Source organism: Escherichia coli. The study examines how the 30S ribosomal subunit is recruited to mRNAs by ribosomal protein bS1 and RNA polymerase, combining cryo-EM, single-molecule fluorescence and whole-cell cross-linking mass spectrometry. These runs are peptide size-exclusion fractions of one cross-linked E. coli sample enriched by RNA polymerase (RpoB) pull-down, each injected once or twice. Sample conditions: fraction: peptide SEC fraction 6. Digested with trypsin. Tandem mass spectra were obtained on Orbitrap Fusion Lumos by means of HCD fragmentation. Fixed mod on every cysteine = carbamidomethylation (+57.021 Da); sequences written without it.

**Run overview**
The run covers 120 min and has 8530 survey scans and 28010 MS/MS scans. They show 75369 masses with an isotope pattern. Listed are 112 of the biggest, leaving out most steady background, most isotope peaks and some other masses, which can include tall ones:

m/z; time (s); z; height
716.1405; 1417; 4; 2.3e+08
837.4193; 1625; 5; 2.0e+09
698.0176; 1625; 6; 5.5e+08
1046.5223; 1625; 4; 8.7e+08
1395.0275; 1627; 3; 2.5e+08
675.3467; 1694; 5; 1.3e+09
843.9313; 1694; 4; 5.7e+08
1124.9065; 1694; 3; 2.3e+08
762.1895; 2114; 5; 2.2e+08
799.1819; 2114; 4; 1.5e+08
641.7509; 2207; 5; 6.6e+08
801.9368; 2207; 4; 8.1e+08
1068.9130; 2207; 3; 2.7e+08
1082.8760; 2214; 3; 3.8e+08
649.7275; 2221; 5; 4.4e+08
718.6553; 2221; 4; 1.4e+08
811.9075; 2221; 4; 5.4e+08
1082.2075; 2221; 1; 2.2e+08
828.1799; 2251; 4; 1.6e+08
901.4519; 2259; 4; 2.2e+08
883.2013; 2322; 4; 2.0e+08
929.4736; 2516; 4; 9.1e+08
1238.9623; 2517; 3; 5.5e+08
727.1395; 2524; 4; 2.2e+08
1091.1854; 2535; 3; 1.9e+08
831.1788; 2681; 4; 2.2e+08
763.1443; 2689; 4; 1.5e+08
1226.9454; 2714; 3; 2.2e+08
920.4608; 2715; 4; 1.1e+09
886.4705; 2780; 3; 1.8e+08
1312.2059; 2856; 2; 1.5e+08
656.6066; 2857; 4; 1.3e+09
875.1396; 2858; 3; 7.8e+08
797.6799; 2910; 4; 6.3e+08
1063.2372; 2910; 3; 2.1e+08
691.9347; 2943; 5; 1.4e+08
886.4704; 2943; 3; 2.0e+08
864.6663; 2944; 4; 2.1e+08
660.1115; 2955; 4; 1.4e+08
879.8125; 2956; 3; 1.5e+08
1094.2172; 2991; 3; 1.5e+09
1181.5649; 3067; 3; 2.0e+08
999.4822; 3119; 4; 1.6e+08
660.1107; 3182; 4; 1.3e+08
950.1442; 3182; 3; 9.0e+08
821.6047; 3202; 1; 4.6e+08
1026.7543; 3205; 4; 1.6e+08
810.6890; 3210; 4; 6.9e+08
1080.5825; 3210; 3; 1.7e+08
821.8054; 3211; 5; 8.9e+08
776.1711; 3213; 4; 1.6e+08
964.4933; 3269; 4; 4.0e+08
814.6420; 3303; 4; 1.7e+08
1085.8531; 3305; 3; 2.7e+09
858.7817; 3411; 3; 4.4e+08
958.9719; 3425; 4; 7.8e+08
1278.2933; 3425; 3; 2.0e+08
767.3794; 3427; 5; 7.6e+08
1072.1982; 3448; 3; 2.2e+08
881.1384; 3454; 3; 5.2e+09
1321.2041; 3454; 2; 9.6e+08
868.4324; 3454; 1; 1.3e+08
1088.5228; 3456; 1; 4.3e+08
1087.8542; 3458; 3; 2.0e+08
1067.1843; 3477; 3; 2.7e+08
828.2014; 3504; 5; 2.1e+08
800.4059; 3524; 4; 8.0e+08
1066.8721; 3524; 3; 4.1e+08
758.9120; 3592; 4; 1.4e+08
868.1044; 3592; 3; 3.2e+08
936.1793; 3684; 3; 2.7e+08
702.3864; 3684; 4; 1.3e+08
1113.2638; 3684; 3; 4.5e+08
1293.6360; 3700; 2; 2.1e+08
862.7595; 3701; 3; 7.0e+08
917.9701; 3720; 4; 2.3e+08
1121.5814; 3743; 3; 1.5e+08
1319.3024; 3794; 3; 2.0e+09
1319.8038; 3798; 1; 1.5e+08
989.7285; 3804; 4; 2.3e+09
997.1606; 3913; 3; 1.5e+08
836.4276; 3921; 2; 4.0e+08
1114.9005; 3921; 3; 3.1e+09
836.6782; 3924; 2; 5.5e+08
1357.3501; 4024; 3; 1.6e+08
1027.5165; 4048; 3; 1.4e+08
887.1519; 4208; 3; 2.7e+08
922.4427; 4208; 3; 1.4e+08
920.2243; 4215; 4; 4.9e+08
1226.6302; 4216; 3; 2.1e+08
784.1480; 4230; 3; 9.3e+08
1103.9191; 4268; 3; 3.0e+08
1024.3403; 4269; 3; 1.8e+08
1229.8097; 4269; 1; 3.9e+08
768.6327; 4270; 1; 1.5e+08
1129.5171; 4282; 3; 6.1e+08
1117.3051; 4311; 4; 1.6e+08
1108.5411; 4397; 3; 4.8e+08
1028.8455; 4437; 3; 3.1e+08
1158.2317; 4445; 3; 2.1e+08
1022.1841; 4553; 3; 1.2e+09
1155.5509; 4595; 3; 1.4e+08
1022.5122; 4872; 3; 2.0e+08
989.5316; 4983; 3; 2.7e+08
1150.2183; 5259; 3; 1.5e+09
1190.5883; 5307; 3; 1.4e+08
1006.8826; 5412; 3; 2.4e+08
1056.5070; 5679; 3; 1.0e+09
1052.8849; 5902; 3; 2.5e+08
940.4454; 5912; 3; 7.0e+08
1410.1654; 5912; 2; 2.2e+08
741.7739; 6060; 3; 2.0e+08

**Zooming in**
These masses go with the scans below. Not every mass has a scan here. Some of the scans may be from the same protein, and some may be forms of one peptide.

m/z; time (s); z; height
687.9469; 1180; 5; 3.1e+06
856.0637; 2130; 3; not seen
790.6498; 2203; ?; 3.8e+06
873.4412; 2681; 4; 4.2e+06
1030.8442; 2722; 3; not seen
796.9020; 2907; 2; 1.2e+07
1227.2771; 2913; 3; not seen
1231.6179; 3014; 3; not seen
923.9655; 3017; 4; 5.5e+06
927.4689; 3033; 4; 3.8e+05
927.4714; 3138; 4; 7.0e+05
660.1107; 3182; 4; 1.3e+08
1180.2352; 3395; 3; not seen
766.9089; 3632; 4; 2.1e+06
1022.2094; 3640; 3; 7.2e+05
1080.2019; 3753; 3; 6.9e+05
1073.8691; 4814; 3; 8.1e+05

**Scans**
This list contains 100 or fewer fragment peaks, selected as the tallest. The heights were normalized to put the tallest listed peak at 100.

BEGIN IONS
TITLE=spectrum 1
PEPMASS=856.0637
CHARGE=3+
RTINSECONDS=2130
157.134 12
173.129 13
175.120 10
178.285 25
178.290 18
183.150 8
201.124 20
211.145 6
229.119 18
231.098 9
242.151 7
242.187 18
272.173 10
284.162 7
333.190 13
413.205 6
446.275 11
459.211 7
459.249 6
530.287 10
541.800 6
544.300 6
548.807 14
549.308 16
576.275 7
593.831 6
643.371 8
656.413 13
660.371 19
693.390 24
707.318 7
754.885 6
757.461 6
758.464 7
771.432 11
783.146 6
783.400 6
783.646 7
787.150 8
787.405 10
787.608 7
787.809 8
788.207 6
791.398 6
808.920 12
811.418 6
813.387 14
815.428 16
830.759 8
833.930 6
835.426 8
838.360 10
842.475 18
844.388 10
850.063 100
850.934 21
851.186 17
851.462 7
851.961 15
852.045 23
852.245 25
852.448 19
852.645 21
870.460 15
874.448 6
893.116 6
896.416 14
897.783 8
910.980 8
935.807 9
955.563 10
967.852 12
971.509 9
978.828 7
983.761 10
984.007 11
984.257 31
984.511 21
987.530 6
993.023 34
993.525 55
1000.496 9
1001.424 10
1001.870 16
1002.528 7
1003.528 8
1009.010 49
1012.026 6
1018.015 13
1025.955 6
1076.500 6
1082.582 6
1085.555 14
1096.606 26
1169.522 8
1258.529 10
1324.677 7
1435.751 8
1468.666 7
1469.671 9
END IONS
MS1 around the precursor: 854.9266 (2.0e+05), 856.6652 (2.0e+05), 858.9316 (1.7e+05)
Likeliest peptide: EPYQEKPGEEYMNEAQLAHFR (prob. 90%)
Protein: RNA polymerase-binding transcription factor DksA (dksA, P0ABS3)
Assigned peaks:
p-H2O^3+ 850.063
y_7 842.475
y_15^2+ 896.416
y_9 1085.555
y_6 771.432
y_4 530.287
y_1 175.120
y_8 971.509
b_10-H2O 1169.522
y_5 643.371
y_3 459.249

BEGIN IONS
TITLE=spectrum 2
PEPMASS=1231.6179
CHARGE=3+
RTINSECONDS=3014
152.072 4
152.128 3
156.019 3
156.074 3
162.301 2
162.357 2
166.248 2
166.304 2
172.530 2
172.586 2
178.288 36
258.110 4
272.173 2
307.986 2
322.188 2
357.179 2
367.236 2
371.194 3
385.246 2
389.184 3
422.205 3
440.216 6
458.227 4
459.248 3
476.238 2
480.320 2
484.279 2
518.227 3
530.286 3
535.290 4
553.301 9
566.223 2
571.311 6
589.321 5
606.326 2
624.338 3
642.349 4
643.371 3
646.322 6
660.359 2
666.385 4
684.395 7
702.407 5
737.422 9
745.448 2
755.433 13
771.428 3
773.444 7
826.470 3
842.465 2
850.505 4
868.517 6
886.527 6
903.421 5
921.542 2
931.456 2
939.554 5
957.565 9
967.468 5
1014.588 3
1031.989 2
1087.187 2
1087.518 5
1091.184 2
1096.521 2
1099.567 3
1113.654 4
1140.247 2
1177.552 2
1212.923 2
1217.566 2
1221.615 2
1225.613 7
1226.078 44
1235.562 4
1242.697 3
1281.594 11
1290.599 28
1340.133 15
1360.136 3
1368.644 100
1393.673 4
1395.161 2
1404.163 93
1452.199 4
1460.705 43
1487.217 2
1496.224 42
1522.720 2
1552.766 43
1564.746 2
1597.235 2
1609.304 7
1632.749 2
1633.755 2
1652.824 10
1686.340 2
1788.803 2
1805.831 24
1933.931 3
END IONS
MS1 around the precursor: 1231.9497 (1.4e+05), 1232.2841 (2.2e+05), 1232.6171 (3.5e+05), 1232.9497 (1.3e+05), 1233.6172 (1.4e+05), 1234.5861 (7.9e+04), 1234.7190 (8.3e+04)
Relative to scan 1, the neutral mass is about 1126.66 Da heavier. Shared peaks include scan 1's y_3, y_4, y_5, y_6 and y_7.
Likeliest peptide: TSSLSILAIAGVEPYQEKPGEEYMNE(me)AQLAHFR (prob. 85%)
Protein: RNA polymerase-binding transcription factor DksA (dksA, P0ABS3)
Assigned peaks:
y_23^2+ 1368.644
y_24^2+ 1404.163
y_20^2+ 1226.078
y_25^2+ 1460.705
y_27^2+ 1552.766
y_26^2+ 1496.224
y_21^2+ 1290.599
y_15 1805.831
y_22^2+ 1340.133
b_8-H2O 755.433
y_21-H2O^2+ 1281.594
y_29^2+ 1652.824
b_10 957.565
b_7-H2O 684.395
b_8 773.444
p-H2O^3+ 1225.613
y_28^2+ 1609.304
int PYQEK 646.322
b_6-H2O 571.311
b_9-H2O 868.517
b_9 886.527
b_6 589.321
y_16^2+ 967.468
y_15^2+ 903.421
b_10-H2O 939.554
b_7 702.407
b_5-H2O 458.227
b_3-H2O 258.110
y_25-NH3^2+ 1452.199
b_12 1113.654
y_11 1393.673
y_4 530.286
int EPYQ 518.227
b_13 1242.697
y_5 643.371
int PYQ 389.184
y_3 459.248
y_23-NH3^2+ 1360.136
y_9 1099.567
b_4-H2O 371.194
b_11 1014.588
y_16 1933.931
y_6 771.428
b_5 476.238
a_8 745.448
y_7 842.465
int SILA 385.246
y_2 322.188
y_17^2+ 1031.989
y_13-H2O 1633.755
y_26-H2O^2+ 1487.217
b_31^2+ 1686.340
y_20-NH3^2+ 1217.566
y_12 1522.720
int AGVE 357.179
y_15-NH3 1788.803
y_19^2+ 1177.552
y_24-H2O^2+ 1395.161

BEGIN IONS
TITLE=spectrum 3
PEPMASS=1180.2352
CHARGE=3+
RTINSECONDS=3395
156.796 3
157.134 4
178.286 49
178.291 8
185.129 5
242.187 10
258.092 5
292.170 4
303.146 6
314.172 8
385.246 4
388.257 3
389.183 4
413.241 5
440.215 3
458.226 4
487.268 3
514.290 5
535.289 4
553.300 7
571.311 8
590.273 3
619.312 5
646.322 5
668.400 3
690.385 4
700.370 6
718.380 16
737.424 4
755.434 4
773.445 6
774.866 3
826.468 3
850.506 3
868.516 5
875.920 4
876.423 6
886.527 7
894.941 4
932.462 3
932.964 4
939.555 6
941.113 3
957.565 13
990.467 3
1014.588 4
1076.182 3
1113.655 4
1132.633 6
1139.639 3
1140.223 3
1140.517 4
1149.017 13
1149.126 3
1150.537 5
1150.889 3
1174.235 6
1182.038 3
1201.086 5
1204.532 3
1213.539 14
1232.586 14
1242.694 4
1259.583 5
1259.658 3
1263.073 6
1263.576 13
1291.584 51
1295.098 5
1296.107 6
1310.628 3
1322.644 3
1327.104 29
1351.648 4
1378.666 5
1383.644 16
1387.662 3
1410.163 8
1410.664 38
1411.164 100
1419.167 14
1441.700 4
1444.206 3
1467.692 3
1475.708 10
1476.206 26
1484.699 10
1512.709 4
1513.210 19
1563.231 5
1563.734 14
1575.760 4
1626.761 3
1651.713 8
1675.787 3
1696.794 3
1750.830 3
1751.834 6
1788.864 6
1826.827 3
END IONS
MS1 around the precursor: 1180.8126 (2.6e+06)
Against scan 2, this peptide measures about 154.15 Da lighter. The peaks in common include scan 2's b_8, b_9, b_10, b_11, b_12 and b_13. Shifted by that mass, divided by the ion's charge: scan 2's y_15 to 1651.713 (y_14 here), y_20^2+ to 1149.017 (y_19^2+ here), y_21^2+ to 1213.539 (y_20^2+ here), y_22^2+ to 1263.073 (y_21^2+ here), y_23^2+ to 1291.584 (y_22^2+ here).
Likeliest peptide: TSSLSILAIAGVEPYQEKPGEEYM(ox)NEAQLAHF (prob. 80%); TSSLSILAIAGVEPYQEKP(ox)GEEYMNEAQLAHF (prob. 10%)
The site of the modification is ambiguous.
Protein: RNA polymerase-binding transcription factor DksA (dksA, P0ABS3)
Assigned peaks (first sequence):
y_22^2+ 1291.584
y_23^2+ 1327.104
y_26^2+ iso1 1476.206
y_24^2+ 1383.644
y_25^2+ 1419.167
y_20^2+ 1213.539
y_21^2+ iso1 1263.576
y_19^2+ 1149.017
b_10 957.565
y_26^2+ 1475.708
y_14 1651.713
b_6-H2O 571.311
y_25-H2O^2+ 1410.163
b_9 886.527
b_10-H2O 939.555
p-H2O^3+ 1174.235
b_8 773.445
y_21^2+ 1263.073
y_2 303.146
b_9-H2O 868.516
y_22-CH4SO^2+ 1259.583
y_23-CH4SO^2+ 1295.098
int PYQEK 646.322
y_28^2+ 1575.760
y_24-CH4SO^2+ 1351.648
b_8-H2O 755.434
b_5-H2O 458.226
int PYQ 389.183
int SILA 385.246
b_13 1242.694
b_12 1113.655
b_11 1014.588
y_20-H2O^2+ 1204.532
y_4 487.268

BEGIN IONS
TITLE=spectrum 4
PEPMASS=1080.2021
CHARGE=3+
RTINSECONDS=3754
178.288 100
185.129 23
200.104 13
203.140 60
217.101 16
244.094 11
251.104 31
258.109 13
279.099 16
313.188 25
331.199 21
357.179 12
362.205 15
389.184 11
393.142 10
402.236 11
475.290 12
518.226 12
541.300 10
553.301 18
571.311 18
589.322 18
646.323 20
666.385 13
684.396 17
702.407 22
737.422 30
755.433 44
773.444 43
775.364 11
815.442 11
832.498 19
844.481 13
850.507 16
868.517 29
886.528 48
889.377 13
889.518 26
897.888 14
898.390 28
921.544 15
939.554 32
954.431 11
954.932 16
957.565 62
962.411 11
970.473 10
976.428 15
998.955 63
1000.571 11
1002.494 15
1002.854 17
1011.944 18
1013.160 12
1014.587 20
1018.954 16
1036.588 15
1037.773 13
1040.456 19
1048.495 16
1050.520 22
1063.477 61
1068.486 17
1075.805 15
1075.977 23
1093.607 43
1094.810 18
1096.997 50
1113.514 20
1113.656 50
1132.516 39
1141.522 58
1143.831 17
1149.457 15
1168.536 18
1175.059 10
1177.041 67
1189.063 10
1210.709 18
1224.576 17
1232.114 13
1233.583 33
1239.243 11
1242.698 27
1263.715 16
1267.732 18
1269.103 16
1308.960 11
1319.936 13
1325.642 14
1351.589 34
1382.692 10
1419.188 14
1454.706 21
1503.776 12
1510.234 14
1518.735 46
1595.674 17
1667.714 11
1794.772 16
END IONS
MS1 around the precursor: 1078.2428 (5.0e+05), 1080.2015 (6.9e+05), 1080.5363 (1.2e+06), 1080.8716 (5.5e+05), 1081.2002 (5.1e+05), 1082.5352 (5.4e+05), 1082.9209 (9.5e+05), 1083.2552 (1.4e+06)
Relative to scan 2, the neutral mass is about 454.25 Da lighter. Recurring here: scan 2's b_6, b_7, b_8, b_9, b_10, b_11, b_12 and b_13. Shifted by that mass, divided by the ion's charge: that scan's y_15 to 1351.589 (y_12 here), y_20^2+ to 998.955 (y_17^2+ here), y_21^2+ to 1063.477 (y_18^2+ here), y_23^2+ to 1141.522 (y_20^2+ here), y_24^2+ to 1177.041 (y_21^2+ here).
Likeliest peptide: TSSLSILAIAGVEPYQEKPGEEYMNEAQLA (prob. 90%)
Protein: RNA polymerase-binding transcription factor DksA (dksA, P0ABS3)
Assigned peaks:
y_21^2+ 1177.041
y_17^2+ 998.955
b_10 957.565
y_18^2+ 1063.477
y_2 203.140
y_20^2+ 1141.522
b_12 1113.656
b_9 886.528
b_28^2+ 1518.735
b_8-H2O 755.433
b_8 773.444
y_20-H2O^2+ 1132.516
y_12 1351.589
y_22^2+ 1233.583
b_10-H2O 939.554
b_9-H2O 868.517
b_13 1242.698
y_3-H2O 313.188
y_2-H2O 185.129
b_7 702.407
y_3 331.199
b_27^2+ 1454.706
b_11 1014.587
int PYQEK 646.323
b_6 589.322
y_21-NH3^2+ 1168.536
b_6-H2O 571.311
y_22-H2O^2+ 1224.576
b_7-H2O 684.396
y_23^2+ 1269.103
b_28-NH3^2+ 1510.234
y_24^2+ 1325.642
b_26^2+ 1419.188
b_3-H2O 258.109
int AQ 200.104
b_23^2+ 1232.114
int EPYQ 518.226
int AGVE 357.179
int NE 244.094
int PYQ 389.184
y_4 402.236

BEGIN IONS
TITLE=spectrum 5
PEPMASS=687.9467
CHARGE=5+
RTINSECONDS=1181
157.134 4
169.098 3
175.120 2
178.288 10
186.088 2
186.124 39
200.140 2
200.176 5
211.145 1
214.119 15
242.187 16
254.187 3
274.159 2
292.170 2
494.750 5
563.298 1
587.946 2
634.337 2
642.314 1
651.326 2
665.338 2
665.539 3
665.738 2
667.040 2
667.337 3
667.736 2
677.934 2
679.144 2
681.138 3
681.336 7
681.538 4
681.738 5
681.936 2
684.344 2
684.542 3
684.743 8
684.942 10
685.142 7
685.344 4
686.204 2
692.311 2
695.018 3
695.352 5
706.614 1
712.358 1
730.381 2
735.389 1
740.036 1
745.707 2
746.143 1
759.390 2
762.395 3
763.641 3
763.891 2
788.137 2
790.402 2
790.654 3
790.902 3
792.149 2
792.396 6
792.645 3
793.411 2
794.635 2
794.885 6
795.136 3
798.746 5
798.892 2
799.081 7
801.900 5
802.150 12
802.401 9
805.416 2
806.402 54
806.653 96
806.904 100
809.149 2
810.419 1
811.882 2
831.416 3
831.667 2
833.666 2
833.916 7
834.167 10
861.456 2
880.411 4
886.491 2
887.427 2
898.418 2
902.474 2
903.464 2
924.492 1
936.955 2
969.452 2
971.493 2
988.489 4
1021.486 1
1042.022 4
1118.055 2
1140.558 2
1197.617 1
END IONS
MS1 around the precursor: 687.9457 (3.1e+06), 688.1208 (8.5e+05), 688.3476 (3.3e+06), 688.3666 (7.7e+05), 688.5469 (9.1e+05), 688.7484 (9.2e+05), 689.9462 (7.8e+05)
Likeliest peptide: NVGDDLNEGKPTLPLLHAMHHGTPEQAQM(ox)IR (prob. 90%)
Protein: Octaprenyl diphosphate synthase (ispB, P0AD57)
Assigned peaks:
a_2 186.124
b_2 214.119
p-NH3^5+ iso2 684.942
p-NH3^5+ iso1 684.743
y_21^3+ iso1 799.081
p-NH3^5+ iso3 685.142
y_8^2+ 494.750
y_18^3+ iso1 695.352
y_21^3+ 798.746
y_8 988.489
y_18^2+ 1042.022
y_15^2+ 880.411
y_18^3+ 695.018
y_6 762.395
p-NH3^5+ 684.542
y_16^2+ 936.955
y_1 175.120
y_5 634.337
p-H2O^5+ 684.344
y_14^2+ 811.882
y_24^3+ 903.464
y_21^2+ 1197.617
y_11^2+ 642.314
y_4 563.298
y_8-CH4SO 924.492

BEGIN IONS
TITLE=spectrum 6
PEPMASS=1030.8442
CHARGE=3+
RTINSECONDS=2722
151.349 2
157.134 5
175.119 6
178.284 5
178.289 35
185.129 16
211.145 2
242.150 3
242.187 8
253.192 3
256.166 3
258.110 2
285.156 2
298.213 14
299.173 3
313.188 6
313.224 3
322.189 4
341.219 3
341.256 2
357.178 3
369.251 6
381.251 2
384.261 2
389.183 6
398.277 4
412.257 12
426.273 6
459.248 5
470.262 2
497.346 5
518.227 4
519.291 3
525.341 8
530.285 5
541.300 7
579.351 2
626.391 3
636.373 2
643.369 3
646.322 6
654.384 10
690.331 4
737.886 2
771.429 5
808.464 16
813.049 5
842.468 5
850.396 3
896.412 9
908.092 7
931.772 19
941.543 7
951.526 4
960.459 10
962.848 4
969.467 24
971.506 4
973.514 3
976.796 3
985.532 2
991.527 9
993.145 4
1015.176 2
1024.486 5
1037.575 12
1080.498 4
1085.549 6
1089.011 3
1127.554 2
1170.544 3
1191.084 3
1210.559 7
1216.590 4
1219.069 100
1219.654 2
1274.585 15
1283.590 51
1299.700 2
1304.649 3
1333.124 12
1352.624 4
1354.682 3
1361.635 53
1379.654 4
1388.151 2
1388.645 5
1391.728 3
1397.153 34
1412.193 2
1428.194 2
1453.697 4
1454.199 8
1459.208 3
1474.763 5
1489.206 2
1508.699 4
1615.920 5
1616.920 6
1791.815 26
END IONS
Relative to scan 1, this peptide measures about 524.34 Da heavier. Shared peaks include that scan's y_3, y_4, y_5, y_6, y_7, y_8, y_9 and y_15^2+.
Likeliest peptide: LAIAGVEPYQEKPGEEYMNEAQLAHFR (prob. 99%)
Protein: RNA polymerase-binding transcription factor DksA (dksA, P0ABS3)
Assigned peaks:
y_20^2+ 1219.069
y_23^2+ 1361.635
y_21^2+ 1283.590
y_24^2+ 1397.153
y_15 1791.815
y_25^3+ 969.467
y_24^3+ 931.772
b_2 185.129
y_21-H2O^2+ 1274.585
b_3 298.213
y_22^2+ 1333.124
y_16^2+ 960.459
b_7 654.384
y_15^2+ 896.412
y_25^2+ iso1 1454.199
b_6 525.341
y_20-NH3^2+ 1210.559
int PYQEK 646.322
int PYQ 389.183
b_4 369.251
b_5 426.273
y_1 175.119
y_9 1085.549
int AQL 313.188
y_6 771.429
y_7 842.468
a_6 497.346
a_2 157.134
y_4 530.285
y_3 459.248
y_24-NH3^2+ 1388.645
y_2 322.189
y_18-NH3^2+ 1080.498
y_12 1508.699
y_10 1216.590
y_26^3+ 993.145
y_11^2+ 690.331
a_5 398.277
int EPYQ 518.227
y_11 1379.654
y_8 971.506
y_23-H2O^2+ 1352.624
y_25^2+ 1453.697
int IAGV 341.219
y_19^2+ 1170.544
int QL 242.150
y_5 643.369
int AIA 256.166
y_18^2+ 1089.011
int AGVE 357.178
a_7 626.391
a_4 341.256
b_12 1299.700
y_24-H2O^2+ 1388.151
int QE 258.110
y_26^2+ 1489.206
b_7-H2O 636.373

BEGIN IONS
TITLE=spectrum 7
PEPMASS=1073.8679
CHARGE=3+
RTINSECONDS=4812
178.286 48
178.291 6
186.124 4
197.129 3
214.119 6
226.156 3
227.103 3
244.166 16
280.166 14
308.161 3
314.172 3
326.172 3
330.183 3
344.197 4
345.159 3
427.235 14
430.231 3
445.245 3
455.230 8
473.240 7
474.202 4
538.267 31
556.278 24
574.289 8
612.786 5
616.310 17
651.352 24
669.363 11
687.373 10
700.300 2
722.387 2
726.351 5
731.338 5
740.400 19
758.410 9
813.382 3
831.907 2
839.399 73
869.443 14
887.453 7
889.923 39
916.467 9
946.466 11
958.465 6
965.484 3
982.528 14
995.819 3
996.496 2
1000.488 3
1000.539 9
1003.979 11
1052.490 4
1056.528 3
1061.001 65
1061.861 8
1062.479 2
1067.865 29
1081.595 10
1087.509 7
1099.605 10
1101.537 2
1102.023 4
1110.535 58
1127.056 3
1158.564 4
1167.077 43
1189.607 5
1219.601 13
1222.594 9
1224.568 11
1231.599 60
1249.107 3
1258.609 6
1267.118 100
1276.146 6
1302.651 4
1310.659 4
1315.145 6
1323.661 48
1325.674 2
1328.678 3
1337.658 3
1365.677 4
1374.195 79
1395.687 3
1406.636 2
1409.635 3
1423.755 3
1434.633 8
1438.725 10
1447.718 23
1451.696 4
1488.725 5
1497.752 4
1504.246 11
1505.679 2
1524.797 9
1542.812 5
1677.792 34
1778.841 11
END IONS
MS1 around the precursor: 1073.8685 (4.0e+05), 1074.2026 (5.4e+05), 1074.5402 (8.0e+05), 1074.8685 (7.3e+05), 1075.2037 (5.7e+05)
Likeliest peptide: EPVFTLAELVNDITPENLHENIDWGEPK (prob. 99%)
Protein: Antitoxin MazE (mazE, P0AE73)
Assigned peaks:
y_22^2+ 1267.118
y_24^2+ 1374.195
y_14^2+ 839.399
y_18^2+ 1061.001
y_21^2+ 1231.599
y_19^2+ 1110.535
y_23^2+ 1323.661
y_20^2+ 1167.077
y_15^2+ 889.923
y_14 1677.792
p-H2O^3+ 1067.865
b_5-H2O 556.278
y_25^2+ 1447.718
b_7-H2O 740.400
y_5 616.310
y_2 244.166
b_8-H2O 869.443
b_9-H2O 982.528
y_17^2+ 1003.979
b_6-H2O 669.363
y_16^2+ 946.466
y_10 1224.568
y_15 1778.841
y_25-H2O^2+ 1438.725
b_10-H2O 1081.595
b_6 687.373
b_10 1099.605
b_7 758.410
y_21-H2O^2+ 1222.594
b_9 1000.539
b_14-H2O 1524.797
b_5 574.289
b_4-H2O 455.230
b_4 473.240
b_8 887.453
y_9 1087.509
y_8 958.465
y_22-NH3^2+ 1258.609
int VN 214.119
y_23-NH3^2+ 1315.145
b_26^2+ 1488.725
y_10^2+ 612.786
b_14 1542.812
y_12^2+ 726.351
y_6 731.338
y_19-NH3^2+ 1102.023
b_23^2+ 1302.651
y_18-NH3^2+ 1052.490
int VN-CO 186.124
y_12 1451.696
int PVF 344.197
y_20-NH3^2+ 1158.564
y_24-NH3^2+ 1365.677
b_12-H2O 1310.659
b_12 1328.678
int LAE 314.172
b_13-H2O 1423.755
y_4 430.231
b_3 326.172
y_2-H2O 226.156
b_2 227.103
int PV 197.129
b_3-H2O 308.161
a_4 445.245
y_11 1337.658
b_24^2+ 1395.687
y_25^3+ 965.484
y_19-H2O^2+ 1101.537

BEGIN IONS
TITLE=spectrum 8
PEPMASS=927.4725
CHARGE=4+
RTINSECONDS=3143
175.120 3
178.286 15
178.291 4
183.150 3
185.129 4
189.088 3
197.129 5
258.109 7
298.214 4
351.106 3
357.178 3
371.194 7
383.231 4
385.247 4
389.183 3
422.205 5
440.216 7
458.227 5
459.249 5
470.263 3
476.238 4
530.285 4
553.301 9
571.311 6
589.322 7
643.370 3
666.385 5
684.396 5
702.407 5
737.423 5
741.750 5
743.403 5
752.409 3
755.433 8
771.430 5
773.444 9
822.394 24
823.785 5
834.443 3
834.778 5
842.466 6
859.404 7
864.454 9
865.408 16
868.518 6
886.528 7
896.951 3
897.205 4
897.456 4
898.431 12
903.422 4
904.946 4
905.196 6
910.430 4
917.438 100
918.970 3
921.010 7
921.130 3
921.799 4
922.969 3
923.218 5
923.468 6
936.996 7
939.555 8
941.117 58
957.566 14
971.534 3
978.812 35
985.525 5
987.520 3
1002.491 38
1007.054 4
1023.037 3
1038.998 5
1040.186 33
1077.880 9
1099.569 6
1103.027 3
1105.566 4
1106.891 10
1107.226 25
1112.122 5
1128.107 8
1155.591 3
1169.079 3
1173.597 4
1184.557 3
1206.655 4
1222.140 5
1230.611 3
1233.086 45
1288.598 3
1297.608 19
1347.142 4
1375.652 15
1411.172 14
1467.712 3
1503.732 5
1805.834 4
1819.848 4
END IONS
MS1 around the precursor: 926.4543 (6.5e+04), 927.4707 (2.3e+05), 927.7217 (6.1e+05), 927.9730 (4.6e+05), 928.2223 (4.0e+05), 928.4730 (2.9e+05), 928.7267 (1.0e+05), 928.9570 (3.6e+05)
Likeliest peptide: TSSLSILAIAGVEPYQE(me)KPGEEYMNE(me)AQLAHFR (prob. 40%); TSSLSILAIAGVEPYQEKPGEE(me)YMNE(me)AQLAHFR (prob. 20%); TSSLSILAIAGVEPYQEKPGE(me)EYMNE(me)AQLAHFR (prob. 20%); TSSLSILAIAGVEPYQEK(me)PGEEYMNE(me)AQLAHFR (prob. 10%)
The site of the modification is ambiguous.
Protein: RNA polymerase-binding transcription factor DksA (dksA, P0ABS3)
Assigned peaks (first sequence):
y_23^3+ 917.438
y_24^3+ 941.117
y_20^2+ 1233.086
y_26^3+ 1002.491
y_25^3+ 978.812
y_27^3+ 1040.186
y_29^3+ iso1 1107.226
y_20^3+ 822.394
y_21^2+ 1297.608
y_21^3+ 865.408
y_23^2+ 1375.652
b_10 957.566
y_24^2+ 1411.172
y_22^3+ 898.431
y_29^3+ 1106.891
y_28^3+ 1077.880
b_8 773.444
b_8-H2O 755.433
b_10-H2O 939.555
b_4-H2O 371.194
b_9 886.528
b_6 589.322
b_3-H2O 258.109
p-NH3^4+ iso1 923.468
y_7 842.466
y_9 1099.569
b_6-H2O 571.311
b_9-H2O 868.518
p-NH3^4+ 923.218
y_17^2+ 1038.998
y_6 771.430
y_8 985.525
b_7-H2O 684.396
b_7 702.407
y_3 459.249
b_5-H2O 458.227
int SILA 385.247
y_15^2+ 903.422
y_15 1805.834
y_4 530.285
int LA 185.129
y_31^3+ 1173.597
b_5 476.238
y_22^2+ 1347.142
int ILA 298.214
y_10 1230.611
y_18^2+ 1103.027
int PYQ 389.183
y_5 643.370
b_2 189.088
y_21-H2O^2+ 1288.598
y_25^2+ 1467.712
p-H2O^4+ 922.969
y_1 175.120
int AGVE 357.178
y_19^2+ 1184.557

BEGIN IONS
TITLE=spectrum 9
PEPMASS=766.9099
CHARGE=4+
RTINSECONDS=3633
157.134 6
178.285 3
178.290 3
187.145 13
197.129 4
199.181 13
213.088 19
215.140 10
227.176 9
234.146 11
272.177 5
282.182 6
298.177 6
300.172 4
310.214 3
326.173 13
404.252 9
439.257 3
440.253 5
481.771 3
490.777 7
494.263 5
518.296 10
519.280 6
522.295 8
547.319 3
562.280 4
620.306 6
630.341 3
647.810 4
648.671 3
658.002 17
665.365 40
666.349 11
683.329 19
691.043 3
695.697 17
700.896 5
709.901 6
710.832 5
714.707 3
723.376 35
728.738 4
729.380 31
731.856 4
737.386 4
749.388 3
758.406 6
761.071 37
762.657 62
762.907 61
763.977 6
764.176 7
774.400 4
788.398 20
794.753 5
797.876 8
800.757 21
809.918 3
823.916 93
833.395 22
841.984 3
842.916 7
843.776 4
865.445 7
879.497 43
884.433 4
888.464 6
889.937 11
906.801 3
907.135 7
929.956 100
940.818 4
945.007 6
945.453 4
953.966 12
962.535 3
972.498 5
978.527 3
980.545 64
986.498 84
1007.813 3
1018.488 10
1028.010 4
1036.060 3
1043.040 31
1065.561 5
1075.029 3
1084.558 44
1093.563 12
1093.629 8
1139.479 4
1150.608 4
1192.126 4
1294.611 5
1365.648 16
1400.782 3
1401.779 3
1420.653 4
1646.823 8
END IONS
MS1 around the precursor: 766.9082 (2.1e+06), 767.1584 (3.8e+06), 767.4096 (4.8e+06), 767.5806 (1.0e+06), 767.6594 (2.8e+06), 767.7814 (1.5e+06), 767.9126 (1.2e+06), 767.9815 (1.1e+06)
Likeliest peptide: ILYDDAEHHSIAPLAPDLLTITFNGLSK (prob. 99%)
Protein: Glutamate-pyruvate aminotransferase AlaA (alaA, P0A959)
Assigned peaks:
b_17^2+ 929.956
b_15^2+ 823.916
b_18^2+ 986.498
y_9 980.545
p-NH3^4+ 762.657
p-NH3^4+ iso1 762.907
b_20-H2O^2+ 1084.558
y_8 879.497
y_6 665.365
b_20^3+ 729.380
b_19^2+ 1043.040
b_22^3+ 800.757
b_14^2+ 788.398
int PD 213.088
b_12^2+ 683.329
b_19^3+ 695.697
b_18^3+ 658.002
b_12 1365.648
int LT-CO 187.145
int PDL 326.173
a_2 199.181
b_20^2+ 1093.563
y_2 234.146
y_5 518.296
int LT 215.140
y_4 404.252
b_2 227.176
y_10 1093.629
b_15 1646.823
y_9^2+ 490.777
b_25^3+ iso1 907.135
b_17^3+ 620.306
int IAP 282.182
y_13^2+ 709.901
int PLAPD 494.263
y_8^2+ 440.253
b_11 1294.611
y_13-H2O^2+ 700.896
b_11^2+ 647.810
int LT-H2O 197.129
b_13^2+ 731.856
b_25^3+ 906.801
int PDLL 439.257
y_7-NH3 749.388
y_13-NH3 1401.779
y_9-H2O 962.535
y_13-H2O 1400.782
y_9-H2O^2+ 481.771
y_16-NH3^2+ 841.984
y_10^2+ 547.319

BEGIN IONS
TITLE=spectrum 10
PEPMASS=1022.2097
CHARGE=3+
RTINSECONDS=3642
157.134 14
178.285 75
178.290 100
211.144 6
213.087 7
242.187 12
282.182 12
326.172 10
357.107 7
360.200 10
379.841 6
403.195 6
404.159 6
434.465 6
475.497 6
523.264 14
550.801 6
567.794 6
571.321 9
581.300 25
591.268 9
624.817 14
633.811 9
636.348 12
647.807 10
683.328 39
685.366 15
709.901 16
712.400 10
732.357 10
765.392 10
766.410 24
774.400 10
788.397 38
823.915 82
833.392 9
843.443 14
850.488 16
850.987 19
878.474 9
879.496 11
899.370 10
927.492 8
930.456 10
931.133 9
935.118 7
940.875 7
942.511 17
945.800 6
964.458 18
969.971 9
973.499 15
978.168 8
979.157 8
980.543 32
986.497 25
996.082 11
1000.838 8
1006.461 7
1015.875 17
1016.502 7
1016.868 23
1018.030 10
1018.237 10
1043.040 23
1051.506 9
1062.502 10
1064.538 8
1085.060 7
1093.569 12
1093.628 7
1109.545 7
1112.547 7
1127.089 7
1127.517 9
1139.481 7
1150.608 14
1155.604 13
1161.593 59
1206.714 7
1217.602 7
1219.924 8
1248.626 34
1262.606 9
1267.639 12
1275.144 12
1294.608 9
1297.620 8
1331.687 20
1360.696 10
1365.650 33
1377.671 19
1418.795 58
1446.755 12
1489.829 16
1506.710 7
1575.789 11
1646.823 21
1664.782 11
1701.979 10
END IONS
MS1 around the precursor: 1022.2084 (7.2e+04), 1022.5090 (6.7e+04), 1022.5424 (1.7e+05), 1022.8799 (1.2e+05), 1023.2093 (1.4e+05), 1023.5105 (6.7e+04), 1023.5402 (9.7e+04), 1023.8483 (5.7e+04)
The same neutral mass as scan 9, in a different charge state and at about the same time. Shared peaks include scan 9's b_15^2+, b_18^2+, b_19^2+, b_20^2+, y_8, y_9, y_10 and y_13^2+.
Likeliest peptide: ILYDDAEHHSIAPLAPDLLTITFNGLSK (prob. 90%)
Protein: Glutamate-pyruvate aminotransferase AlaA (alaA, P0A959)
Assigned peaks:
b_15^2+ 823.915
y_13 1418.795
b_12^2+ 683.328
b_14^2+ 788.397
b_12 1365.650
y_9 980.543
b_18^2+ 986.497
y_7 766.410
b_19^2+ 1043.040
b_15 1646.823
y_16^2+ iso1 850.987
y_13^2+ 709.901
y_16^2+ 850.488
y_14 1489.829
int IAP 282.182
b_20^2+ 1093.569
b_14 1575.789
y_8 879.496
int PDL 326.172
b_11^2+ 647.807
b_10^2+ 591.268
b_11 1294.608
y_11 1206.714
y_10 1093.628

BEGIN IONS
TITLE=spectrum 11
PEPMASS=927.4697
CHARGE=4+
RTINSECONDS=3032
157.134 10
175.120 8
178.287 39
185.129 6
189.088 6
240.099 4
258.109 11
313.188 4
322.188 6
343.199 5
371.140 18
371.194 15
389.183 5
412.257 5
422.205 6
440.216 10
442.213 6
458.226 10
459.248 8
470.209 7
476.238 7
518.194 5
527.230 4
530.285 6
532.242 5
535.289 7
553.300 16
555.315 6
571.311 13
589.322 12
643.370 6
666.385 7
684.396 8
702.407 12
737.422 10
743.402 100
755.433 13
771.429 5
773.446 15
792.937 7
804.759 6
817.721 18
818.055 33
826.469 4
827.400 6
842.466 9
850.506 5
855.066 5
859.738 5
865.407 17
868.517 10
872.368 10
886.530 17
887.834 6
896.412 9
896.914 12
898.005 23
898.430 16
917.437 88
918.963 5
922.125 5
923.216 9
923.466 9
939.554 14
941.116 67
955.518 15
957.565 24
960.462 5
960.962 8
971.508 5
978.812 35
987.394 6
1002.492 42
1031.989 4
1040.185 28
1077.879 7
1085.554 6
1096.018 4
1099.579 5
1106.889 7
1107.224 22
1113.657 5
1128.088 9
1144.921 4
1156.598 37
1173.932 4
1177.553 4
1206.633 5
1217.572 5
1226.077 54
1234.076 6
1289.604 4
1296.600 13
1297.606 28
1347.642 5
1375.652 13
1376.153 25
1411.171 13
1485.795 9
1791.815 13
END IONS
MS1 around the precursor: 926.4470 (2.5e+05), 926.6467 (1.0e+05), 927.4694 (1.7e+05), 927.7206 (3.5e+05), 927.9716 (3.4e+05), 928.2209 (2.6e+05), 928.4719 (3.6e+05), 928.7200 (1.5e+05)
Relative to scan 2, this peptide measures about 14.02 Da heavier. Shared peaks include that scan's y_3, y_4, y_5, y_6, y_7, y_17^2+, y_19^2+ and y_20^2+. Moved by the same mass, divided by the ion's charge: scan 2's y_21^2+ to 1297.606, y_23^2+ to 1375.652, y_24^2+ to 1411.171.
Likeliest peptide: TSSLSILAIAGVE(me)PYQE(me)KPGEEYMNEAQLAHFR (prob. 90%)
Protein: RNA polymerase-binding transcription factor DksA (dksA, P0ABS3)
Assigned peaks:
y_23^3+ 917.437
y_24^3+ 941.116
y_20^2+ 1226.077
y_26^3+ 1002.492
y_25^3+ 978.812
y_20^3+ iso1 818.055
y_27^3+ 1040.185
y_21^2+ 1297.606
y_23^2+ iso1 1376.153
b_10 957.565
y_29^3+ iso1 1107.224
y_20^3+ 817.721
b_9 886.530
y_21^3+ 865.407
y_22^3+ 898.430
b_4-H2O 371.194
b_8 773.446
b_10-H2O 939.554
y_23^2+ 1375.652
b_6-H2O 571.311
y_15 1791.815
b_8-H2O 755.433
y_24^2+ 1411.171
y_15^2+ iso1 896.914
b_7 702.407
b_6 589.322
b_3-H2O 258.109
b_5-H2O 458.226
b_9-H2O 868.517
int LA-CO 157.134
y_15^2+ 896.412
y_7 842.466
p-NH3^4+ 923.216
p-NH3^4+ iso1 923.466
b_7-H2O 684.396
y_3 459.248
y_1 175.120
y_16^2+ iso1 960.962
y_28^3+ 1077.879
y_29^3+ 1106.889
b_5 476.238
y_4 530.285
y_2 322.188
int LA 185.129
y_5 643.370
y_9 1085.554
b_2 189.088
y_8 971.508
b_12 1113.657
y_20-NH3^2+ 1217.572
y_16^2+ 960.462
int PYQ 389.183
int E(me)PYQ 532.242
y_6 771.429
y_19^2+ 1177.553
int AQL 313.188
y_18^2+ 1096.018
y_17^2+ 1031.989

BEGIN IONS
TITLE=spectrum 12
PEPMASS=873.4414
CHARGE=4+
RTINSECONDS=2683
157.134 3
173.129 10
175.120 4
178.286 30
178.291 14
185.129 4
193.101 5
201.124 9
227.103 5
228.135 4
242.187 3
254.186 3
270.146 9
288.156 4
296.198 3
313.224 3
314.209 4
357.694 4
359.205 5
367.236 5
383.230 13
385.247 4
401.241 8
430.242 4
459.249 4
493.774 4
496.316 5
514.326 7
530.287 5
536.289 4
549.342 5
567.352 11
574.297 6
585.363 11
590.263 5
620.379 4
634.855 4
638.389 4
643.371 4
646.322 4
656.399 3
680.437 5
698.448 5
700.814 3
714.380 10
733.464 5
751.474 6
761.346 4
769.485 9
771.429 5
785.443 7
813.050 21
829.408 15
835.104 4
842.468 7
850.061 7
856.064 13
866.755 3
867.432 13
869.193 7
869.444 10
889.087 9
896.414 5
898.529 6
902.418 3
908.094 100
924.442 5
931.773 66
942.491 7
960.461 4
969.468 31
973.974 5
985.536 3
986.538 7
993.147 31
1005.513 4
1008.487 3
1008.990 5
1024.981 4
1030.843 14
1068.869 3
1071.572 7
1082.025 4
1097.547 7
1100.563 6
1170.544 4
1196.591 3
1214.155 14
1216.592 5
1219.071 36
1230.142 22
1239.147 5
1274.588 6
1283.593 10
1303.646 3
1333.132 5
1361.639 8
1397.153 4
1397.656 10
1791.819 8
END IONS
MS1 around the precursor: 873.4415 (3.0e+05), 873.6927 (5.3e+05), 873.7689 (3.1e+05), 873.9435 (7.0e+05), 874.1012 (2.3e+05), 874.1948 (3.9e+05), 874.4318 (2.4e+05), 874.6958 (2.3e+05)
Compared with scan 6, the neutral mass is about 400.23 Da heavier. The peaks in common include that scan's y_20^2+, y_21^2+, y_22^2+, y_23^2+, y_24^2+, y_24^3+, y_25^3+ and y_26^3+. Shifted by that mass: that scan's b_2 to 585.363 (b_6 here), b_3 to 698.448 (b_7 here), b_4 to 769.485 (b_8 here).
Likeliest peptide: SLSILAIAGVEPYQEKPGEEYMNEAQLAHFR (prob. 99%)
Protein: RNA polymerase-binding transcription factor DksA (dksA, P0ABS3)
Assigned peaks:
y_23^3+ 908.094
y_24^3+ 931.773
y_20^2+ 1219.071
y_26^3+ 993.147
y_25^3+ 969.468
y_20^3+ 813.050
y_27^3+ 1030.843
y_21^3+ 856.064
b_4-H2O 383.230
b_6-H2O 567.352
b_6 585.363
y_24^2+ iso1 1397.656
y_21^2+ 1283.593
p-NH3^4+ iso1 869.444
a_2 173.129
b_2 201.124
b_8 769.485
b_3-H2O 270.146
y_22^3+ 889.087
y_15 1791.819
b_4 401.241
y_23^2+ 1361.639
y_7 842.468
b_5 514.326
p-NH3^4+ 869.193
y_29^3+ 1097.547
y_21-H2O^2+ 1274.588
b_8-H2O 751.474
b_5-H2O 496.316
b_7 698.448
y_4 530.287
y_15^2+ 896.414
int EP 227.103
b_7-H2O 680.437
y_10 1216.592
y_6 771.429
y_22^2+ 1333.132
y_24^2+ 1397.153
y_3 459.249
int SILA 385.247
y_16^2+ 960.461
b_3 288.156
y_17^2+ 1024.981
int PYQEK 646.322
y_19^2+ 1170.544
int AGV 228.135
y_1 175.120
int LSI 314.209
y_5 643.371
int LA 185.129
int LSI-H2O 296.198
int LA-CO 157.134

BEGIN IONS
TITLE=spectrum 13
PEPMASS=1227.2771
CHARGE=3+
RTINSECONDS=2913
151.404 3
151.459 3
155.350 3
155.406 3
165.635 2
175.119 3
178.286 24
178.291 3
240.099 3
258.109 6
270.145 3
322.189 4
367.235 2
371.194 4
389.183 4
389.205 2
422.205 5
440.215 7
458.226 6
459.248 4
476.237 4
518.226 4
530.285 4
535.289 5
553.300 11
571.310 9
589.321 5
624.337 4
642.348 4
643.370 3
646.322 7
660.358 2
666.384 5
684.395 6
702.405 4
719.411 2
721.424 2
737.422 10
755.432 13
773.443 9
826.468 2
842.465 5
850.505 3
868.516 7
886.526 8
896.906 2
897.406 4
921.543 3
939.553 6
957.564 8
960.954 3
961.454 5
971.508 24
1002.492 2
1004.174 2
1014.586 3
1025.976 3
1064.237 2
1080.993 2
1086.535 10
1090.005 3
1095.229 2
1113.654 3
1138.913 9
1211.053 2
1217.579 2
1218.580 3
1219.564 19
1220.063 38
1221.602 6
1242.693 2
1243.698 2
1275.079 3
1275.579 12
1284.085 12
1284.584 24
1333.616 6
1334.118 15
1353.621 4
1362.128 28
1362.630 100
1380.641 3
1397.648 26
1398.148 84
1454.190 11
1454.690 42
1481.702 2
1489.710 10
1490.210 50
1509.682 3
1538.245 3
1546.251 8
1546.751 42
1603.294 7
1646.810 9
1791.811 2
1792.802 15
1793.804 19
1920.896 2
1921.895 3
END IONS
Against scan 2, this peptide measures about 13.02 Da lighter. Shared peaks include that scan's b_11, b_12, b_13, y_2, y_3, y_4, y_5 and y_7. Shifted by that mass, divided by the ion's charge: scan 2's y_9 to 1086.535, y_11 to 1380.641, y_12 to 1509.682, y_15 to 1792.802, y_15^2+ to 896.906.
Likeliest peptide: TSSLSILAIAGVEPYQEKPGEEYMN(deam)EAQLAHFR (prob. 99%)
Protein: RNA polymerase-binding transcription factor DksA (dksA, P0ABS3)
Assigned peaks:
y_11-H2O 1362.630
y_20^2+ iso1 1220.063
y_23^2+ 1362.128
y_24^2+ 1397.648
y_21^2+ iso1 1284.584
y_8 971.508
y_15 iso1 1793.804
y_20^2+ 1219.564
y_22^2+ iso1 1334.118
y_15 1792.802
b_8-H2O 755.432
y_21-NH3^2+ 1275.579
y_21^2+ 1284.085
y_25^2+ 1454.190
y_26^2+ 1489.710
y_9 1086.535
b_8 773.443
b_6-H2O 571.310
b_9 886.526
b_10 957.564
y_27^2+ 1546.251
int PYQEK 646.322
b_9-H2O 868.516
b_7-H2O 684.395
b_5-H2O 458.226
b_3-H2O 258.109
p-NH3^3+ 1221.602
b_10-H2O 939.553
y_22^2+ 1333.616
b_6 589.321
y_16^2+ iso1 961.454
y_7 842.465
y_15^2+ iso1 897.406
b_7 702.405
b_5 476.237
b_4-H2O 371.194
y_4 530.285
int EPYQ 518.226
int PYQ 389.183
y_3 459.248
y_23-NH3^2+ 1353.621
y_2 322.189
y_21-H2O^2+ 1275.079
y_10 iso1 1218.580
y_16 iso1 1921.895
b_12 1113.654
y_1 175.119
b_11 1014.586
y_12 1509.682
y_11 1380.641
y_5 643.370
y_16^2+ 960.954
b_4 389.205
b_13 iso1 1243.698
y_18-NH3^2+ 1080.993
y_15^2+ 896.906
b_13 1242.693
y_10 1217.579
y_16 1920.896
y_20-NH3^2+ 1211.053

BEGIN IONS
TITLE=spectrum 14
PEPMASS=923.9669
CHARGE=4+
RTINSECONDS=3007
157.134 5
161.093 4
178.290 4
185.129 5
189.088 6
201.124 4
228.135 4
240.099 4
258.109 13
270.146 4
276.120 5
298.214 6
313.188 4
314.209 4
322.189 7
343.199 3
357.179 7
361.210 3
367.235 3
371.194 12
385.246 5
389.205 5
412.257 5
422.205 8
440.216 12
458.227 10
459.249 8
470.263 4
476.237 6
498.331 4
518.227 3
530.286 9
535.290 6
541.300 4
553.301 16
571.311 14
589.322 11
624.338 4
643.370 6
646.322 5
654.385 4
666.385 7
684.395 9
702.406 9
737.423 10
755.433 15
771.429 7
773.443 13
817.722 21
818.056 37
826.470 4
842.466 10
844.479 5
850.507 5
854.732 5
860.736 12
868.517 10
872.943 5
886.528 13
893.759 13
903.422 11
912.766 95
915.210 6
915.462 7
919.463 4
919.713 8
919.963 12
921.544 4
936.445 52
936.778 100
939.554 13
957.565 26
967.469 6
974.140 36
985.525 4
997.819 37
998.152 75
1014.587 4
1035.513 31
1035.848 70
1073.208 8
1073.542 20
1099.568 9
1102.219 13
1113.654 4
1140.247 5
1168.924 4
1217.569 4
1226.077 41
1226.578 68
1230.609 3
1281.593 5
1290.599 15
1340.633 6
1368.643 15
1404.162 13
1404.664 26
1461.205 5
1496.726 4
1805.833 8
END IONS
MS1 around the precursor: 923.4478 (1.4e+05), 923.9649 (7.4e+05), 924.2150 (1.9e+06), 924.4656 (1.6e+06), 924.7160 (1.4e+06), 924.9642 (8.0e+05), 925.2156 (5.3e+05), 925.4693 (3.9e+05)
The same neutral mass as scan 2, in a different charge state and at about the same time. Recurring here: scan 2's y_9, y_15, y_15^2+, y_16^2+, y_20^2+, y_21^2+, y_23^2+ and y_24^2+.
Likeliest peptide: TSSLSILAIAGVEPYQEKPGEEYMNE(me)AQLAHFR (prob. 90%)
Protein: RNA polymerase-binding transcription factor DksA (dksA, P0ABS3)
Assigned peaks:
y_24^3+ iso1 936.778
y_23^3+ 912.766
y_26^3+ iso1 998.152
y_27^3+ iso1 1035.848
y_20^2+ iso1 1226.578
y_24^3+ 936.445
y_20^2+ 1226.077
y_26^3+ 997.819
y_20^3+ iso1 818.056
y_25^3+ 974.140
y_27^3+ 1035.513
y_24^2+ iso1 1404.664
b_10 957.565
y_20^3+ 817.722
y_28^3+ iso1 1073.542
y_21^2+ 1290.599
b_8-H2O 755.433
y_23^2+ 1368.643
b_6-H2O 571.311
b_3-H2O 258.109
y_29^3+ 1102.219
b_8 773.443
b_9 886.528
y_24^2+ 1404.162
b_10-H2O 939.554
y_22^3+ 893.759
y_21^3+ 860.736
p-NH3^4+ iso1 919.963
b_4-H2O 371.194
y_15^2+ 903.422
b_6 589.322
y_7 842.466
b_5-H2O 458.227
b_9-H2O 868.517
b_7-H2O 684.395
b_7 702.406
y_4 530.286
y_9 1099.568
y_15 1805.833
p-NH3^4+ 919.713
y_28^3+ 1073.208
y_3 459.249
y_6 771.429
int AGVE 357.179
y_2 322.189
b_2 189.088
b_5 476.237
y_16^2+ 967.469
int ILA 298.214
y_5 643.370
int PYQEK 646.322
int SILA 385.246
int LA 185.129
y_21-H2O^2+ 1281.593
b_4 389.205
int LA-CO 157.134
b_3 276.120
y_8 985.525
b_11 1014.587
int SL 201.124
y_20-NH3^2+ 1217.569
y_31^3+ 1168.924
int AQL 313.188
p-H2O^4+ 919.463
a_2 161.093
int AGV 228.135
b_12 1113.654
int LSI 314.209
int EPYQ 518.227
a_4 361.210
y_10 1230.609

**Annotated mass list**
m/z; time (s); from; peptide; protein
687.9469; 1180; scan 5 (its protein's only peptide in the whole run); NVGDDLNEGKPTLPLLHAMHHGTPEQAQM(ox)IR; ispB (rests on one peptide)
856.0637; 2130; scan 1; EPYQEKPGEEYMNEAQLAHFR; dksA
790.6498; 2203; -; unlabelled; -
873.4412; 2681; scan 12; SLSILAIAGVEPYQEKPGEEYMNEAQLAHFR; dksA
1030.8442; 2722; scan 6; LAIAGVEPYQEKPGEEYMNEAQLAHFR; dksA
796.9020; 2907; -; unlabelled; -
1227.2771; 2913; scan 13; TSSLSILAIAGVEPYQEKPGEEYMN(deam)EAQLAHFR; dksA
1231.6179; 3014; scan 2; TSSLSILAIAGVEPYQEKPGEEYMNE(me)AQLAHFR; dksA
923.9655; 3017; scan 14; TSSLSILAIAGVEPYQEKPGEEYMNE(me)AQLAHFR; dksA
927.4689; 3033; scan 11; TSSLSILAIAGVE(me)PYQE(me)KPGEEYMNEAQLAHFR; dksA
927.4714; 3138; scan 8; TSSLSILAIAGVEPYQE(me)KPGEEYMNE(me)AQLAHFR (site uncertain); dksA
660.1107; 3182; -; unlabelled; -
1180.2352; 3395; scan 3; TSSLSILAIAGVEPYQEKPGEEYM(ox)NEAQLAHF (site uncertain); dksA
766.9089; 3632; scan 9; ILYDDAEHHSIAPLAPDLLTITFNGLSK; alaA
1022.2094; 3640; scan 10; ILYDDAEHHSIAPLAPDLLTITFNGLSK; alaA
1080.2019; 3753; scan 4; TSSLSILAIAGVEPYQEKPGEEYMNEAQLA; dksA
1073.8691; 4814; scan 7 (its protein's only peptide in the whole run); EPVFTLAELVNDITPENLHENIDWGEPK; mazE (rests on one peptide)

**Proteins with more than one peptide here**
- Scans 1, 2, 3, 4, 6, 8, 11, 12, 13 and 14: 6 peptides of RNA polymerase-binding transcription factor DksA (dksA, P0ABS3). These scans cover residues 9-41 of its 151 residues.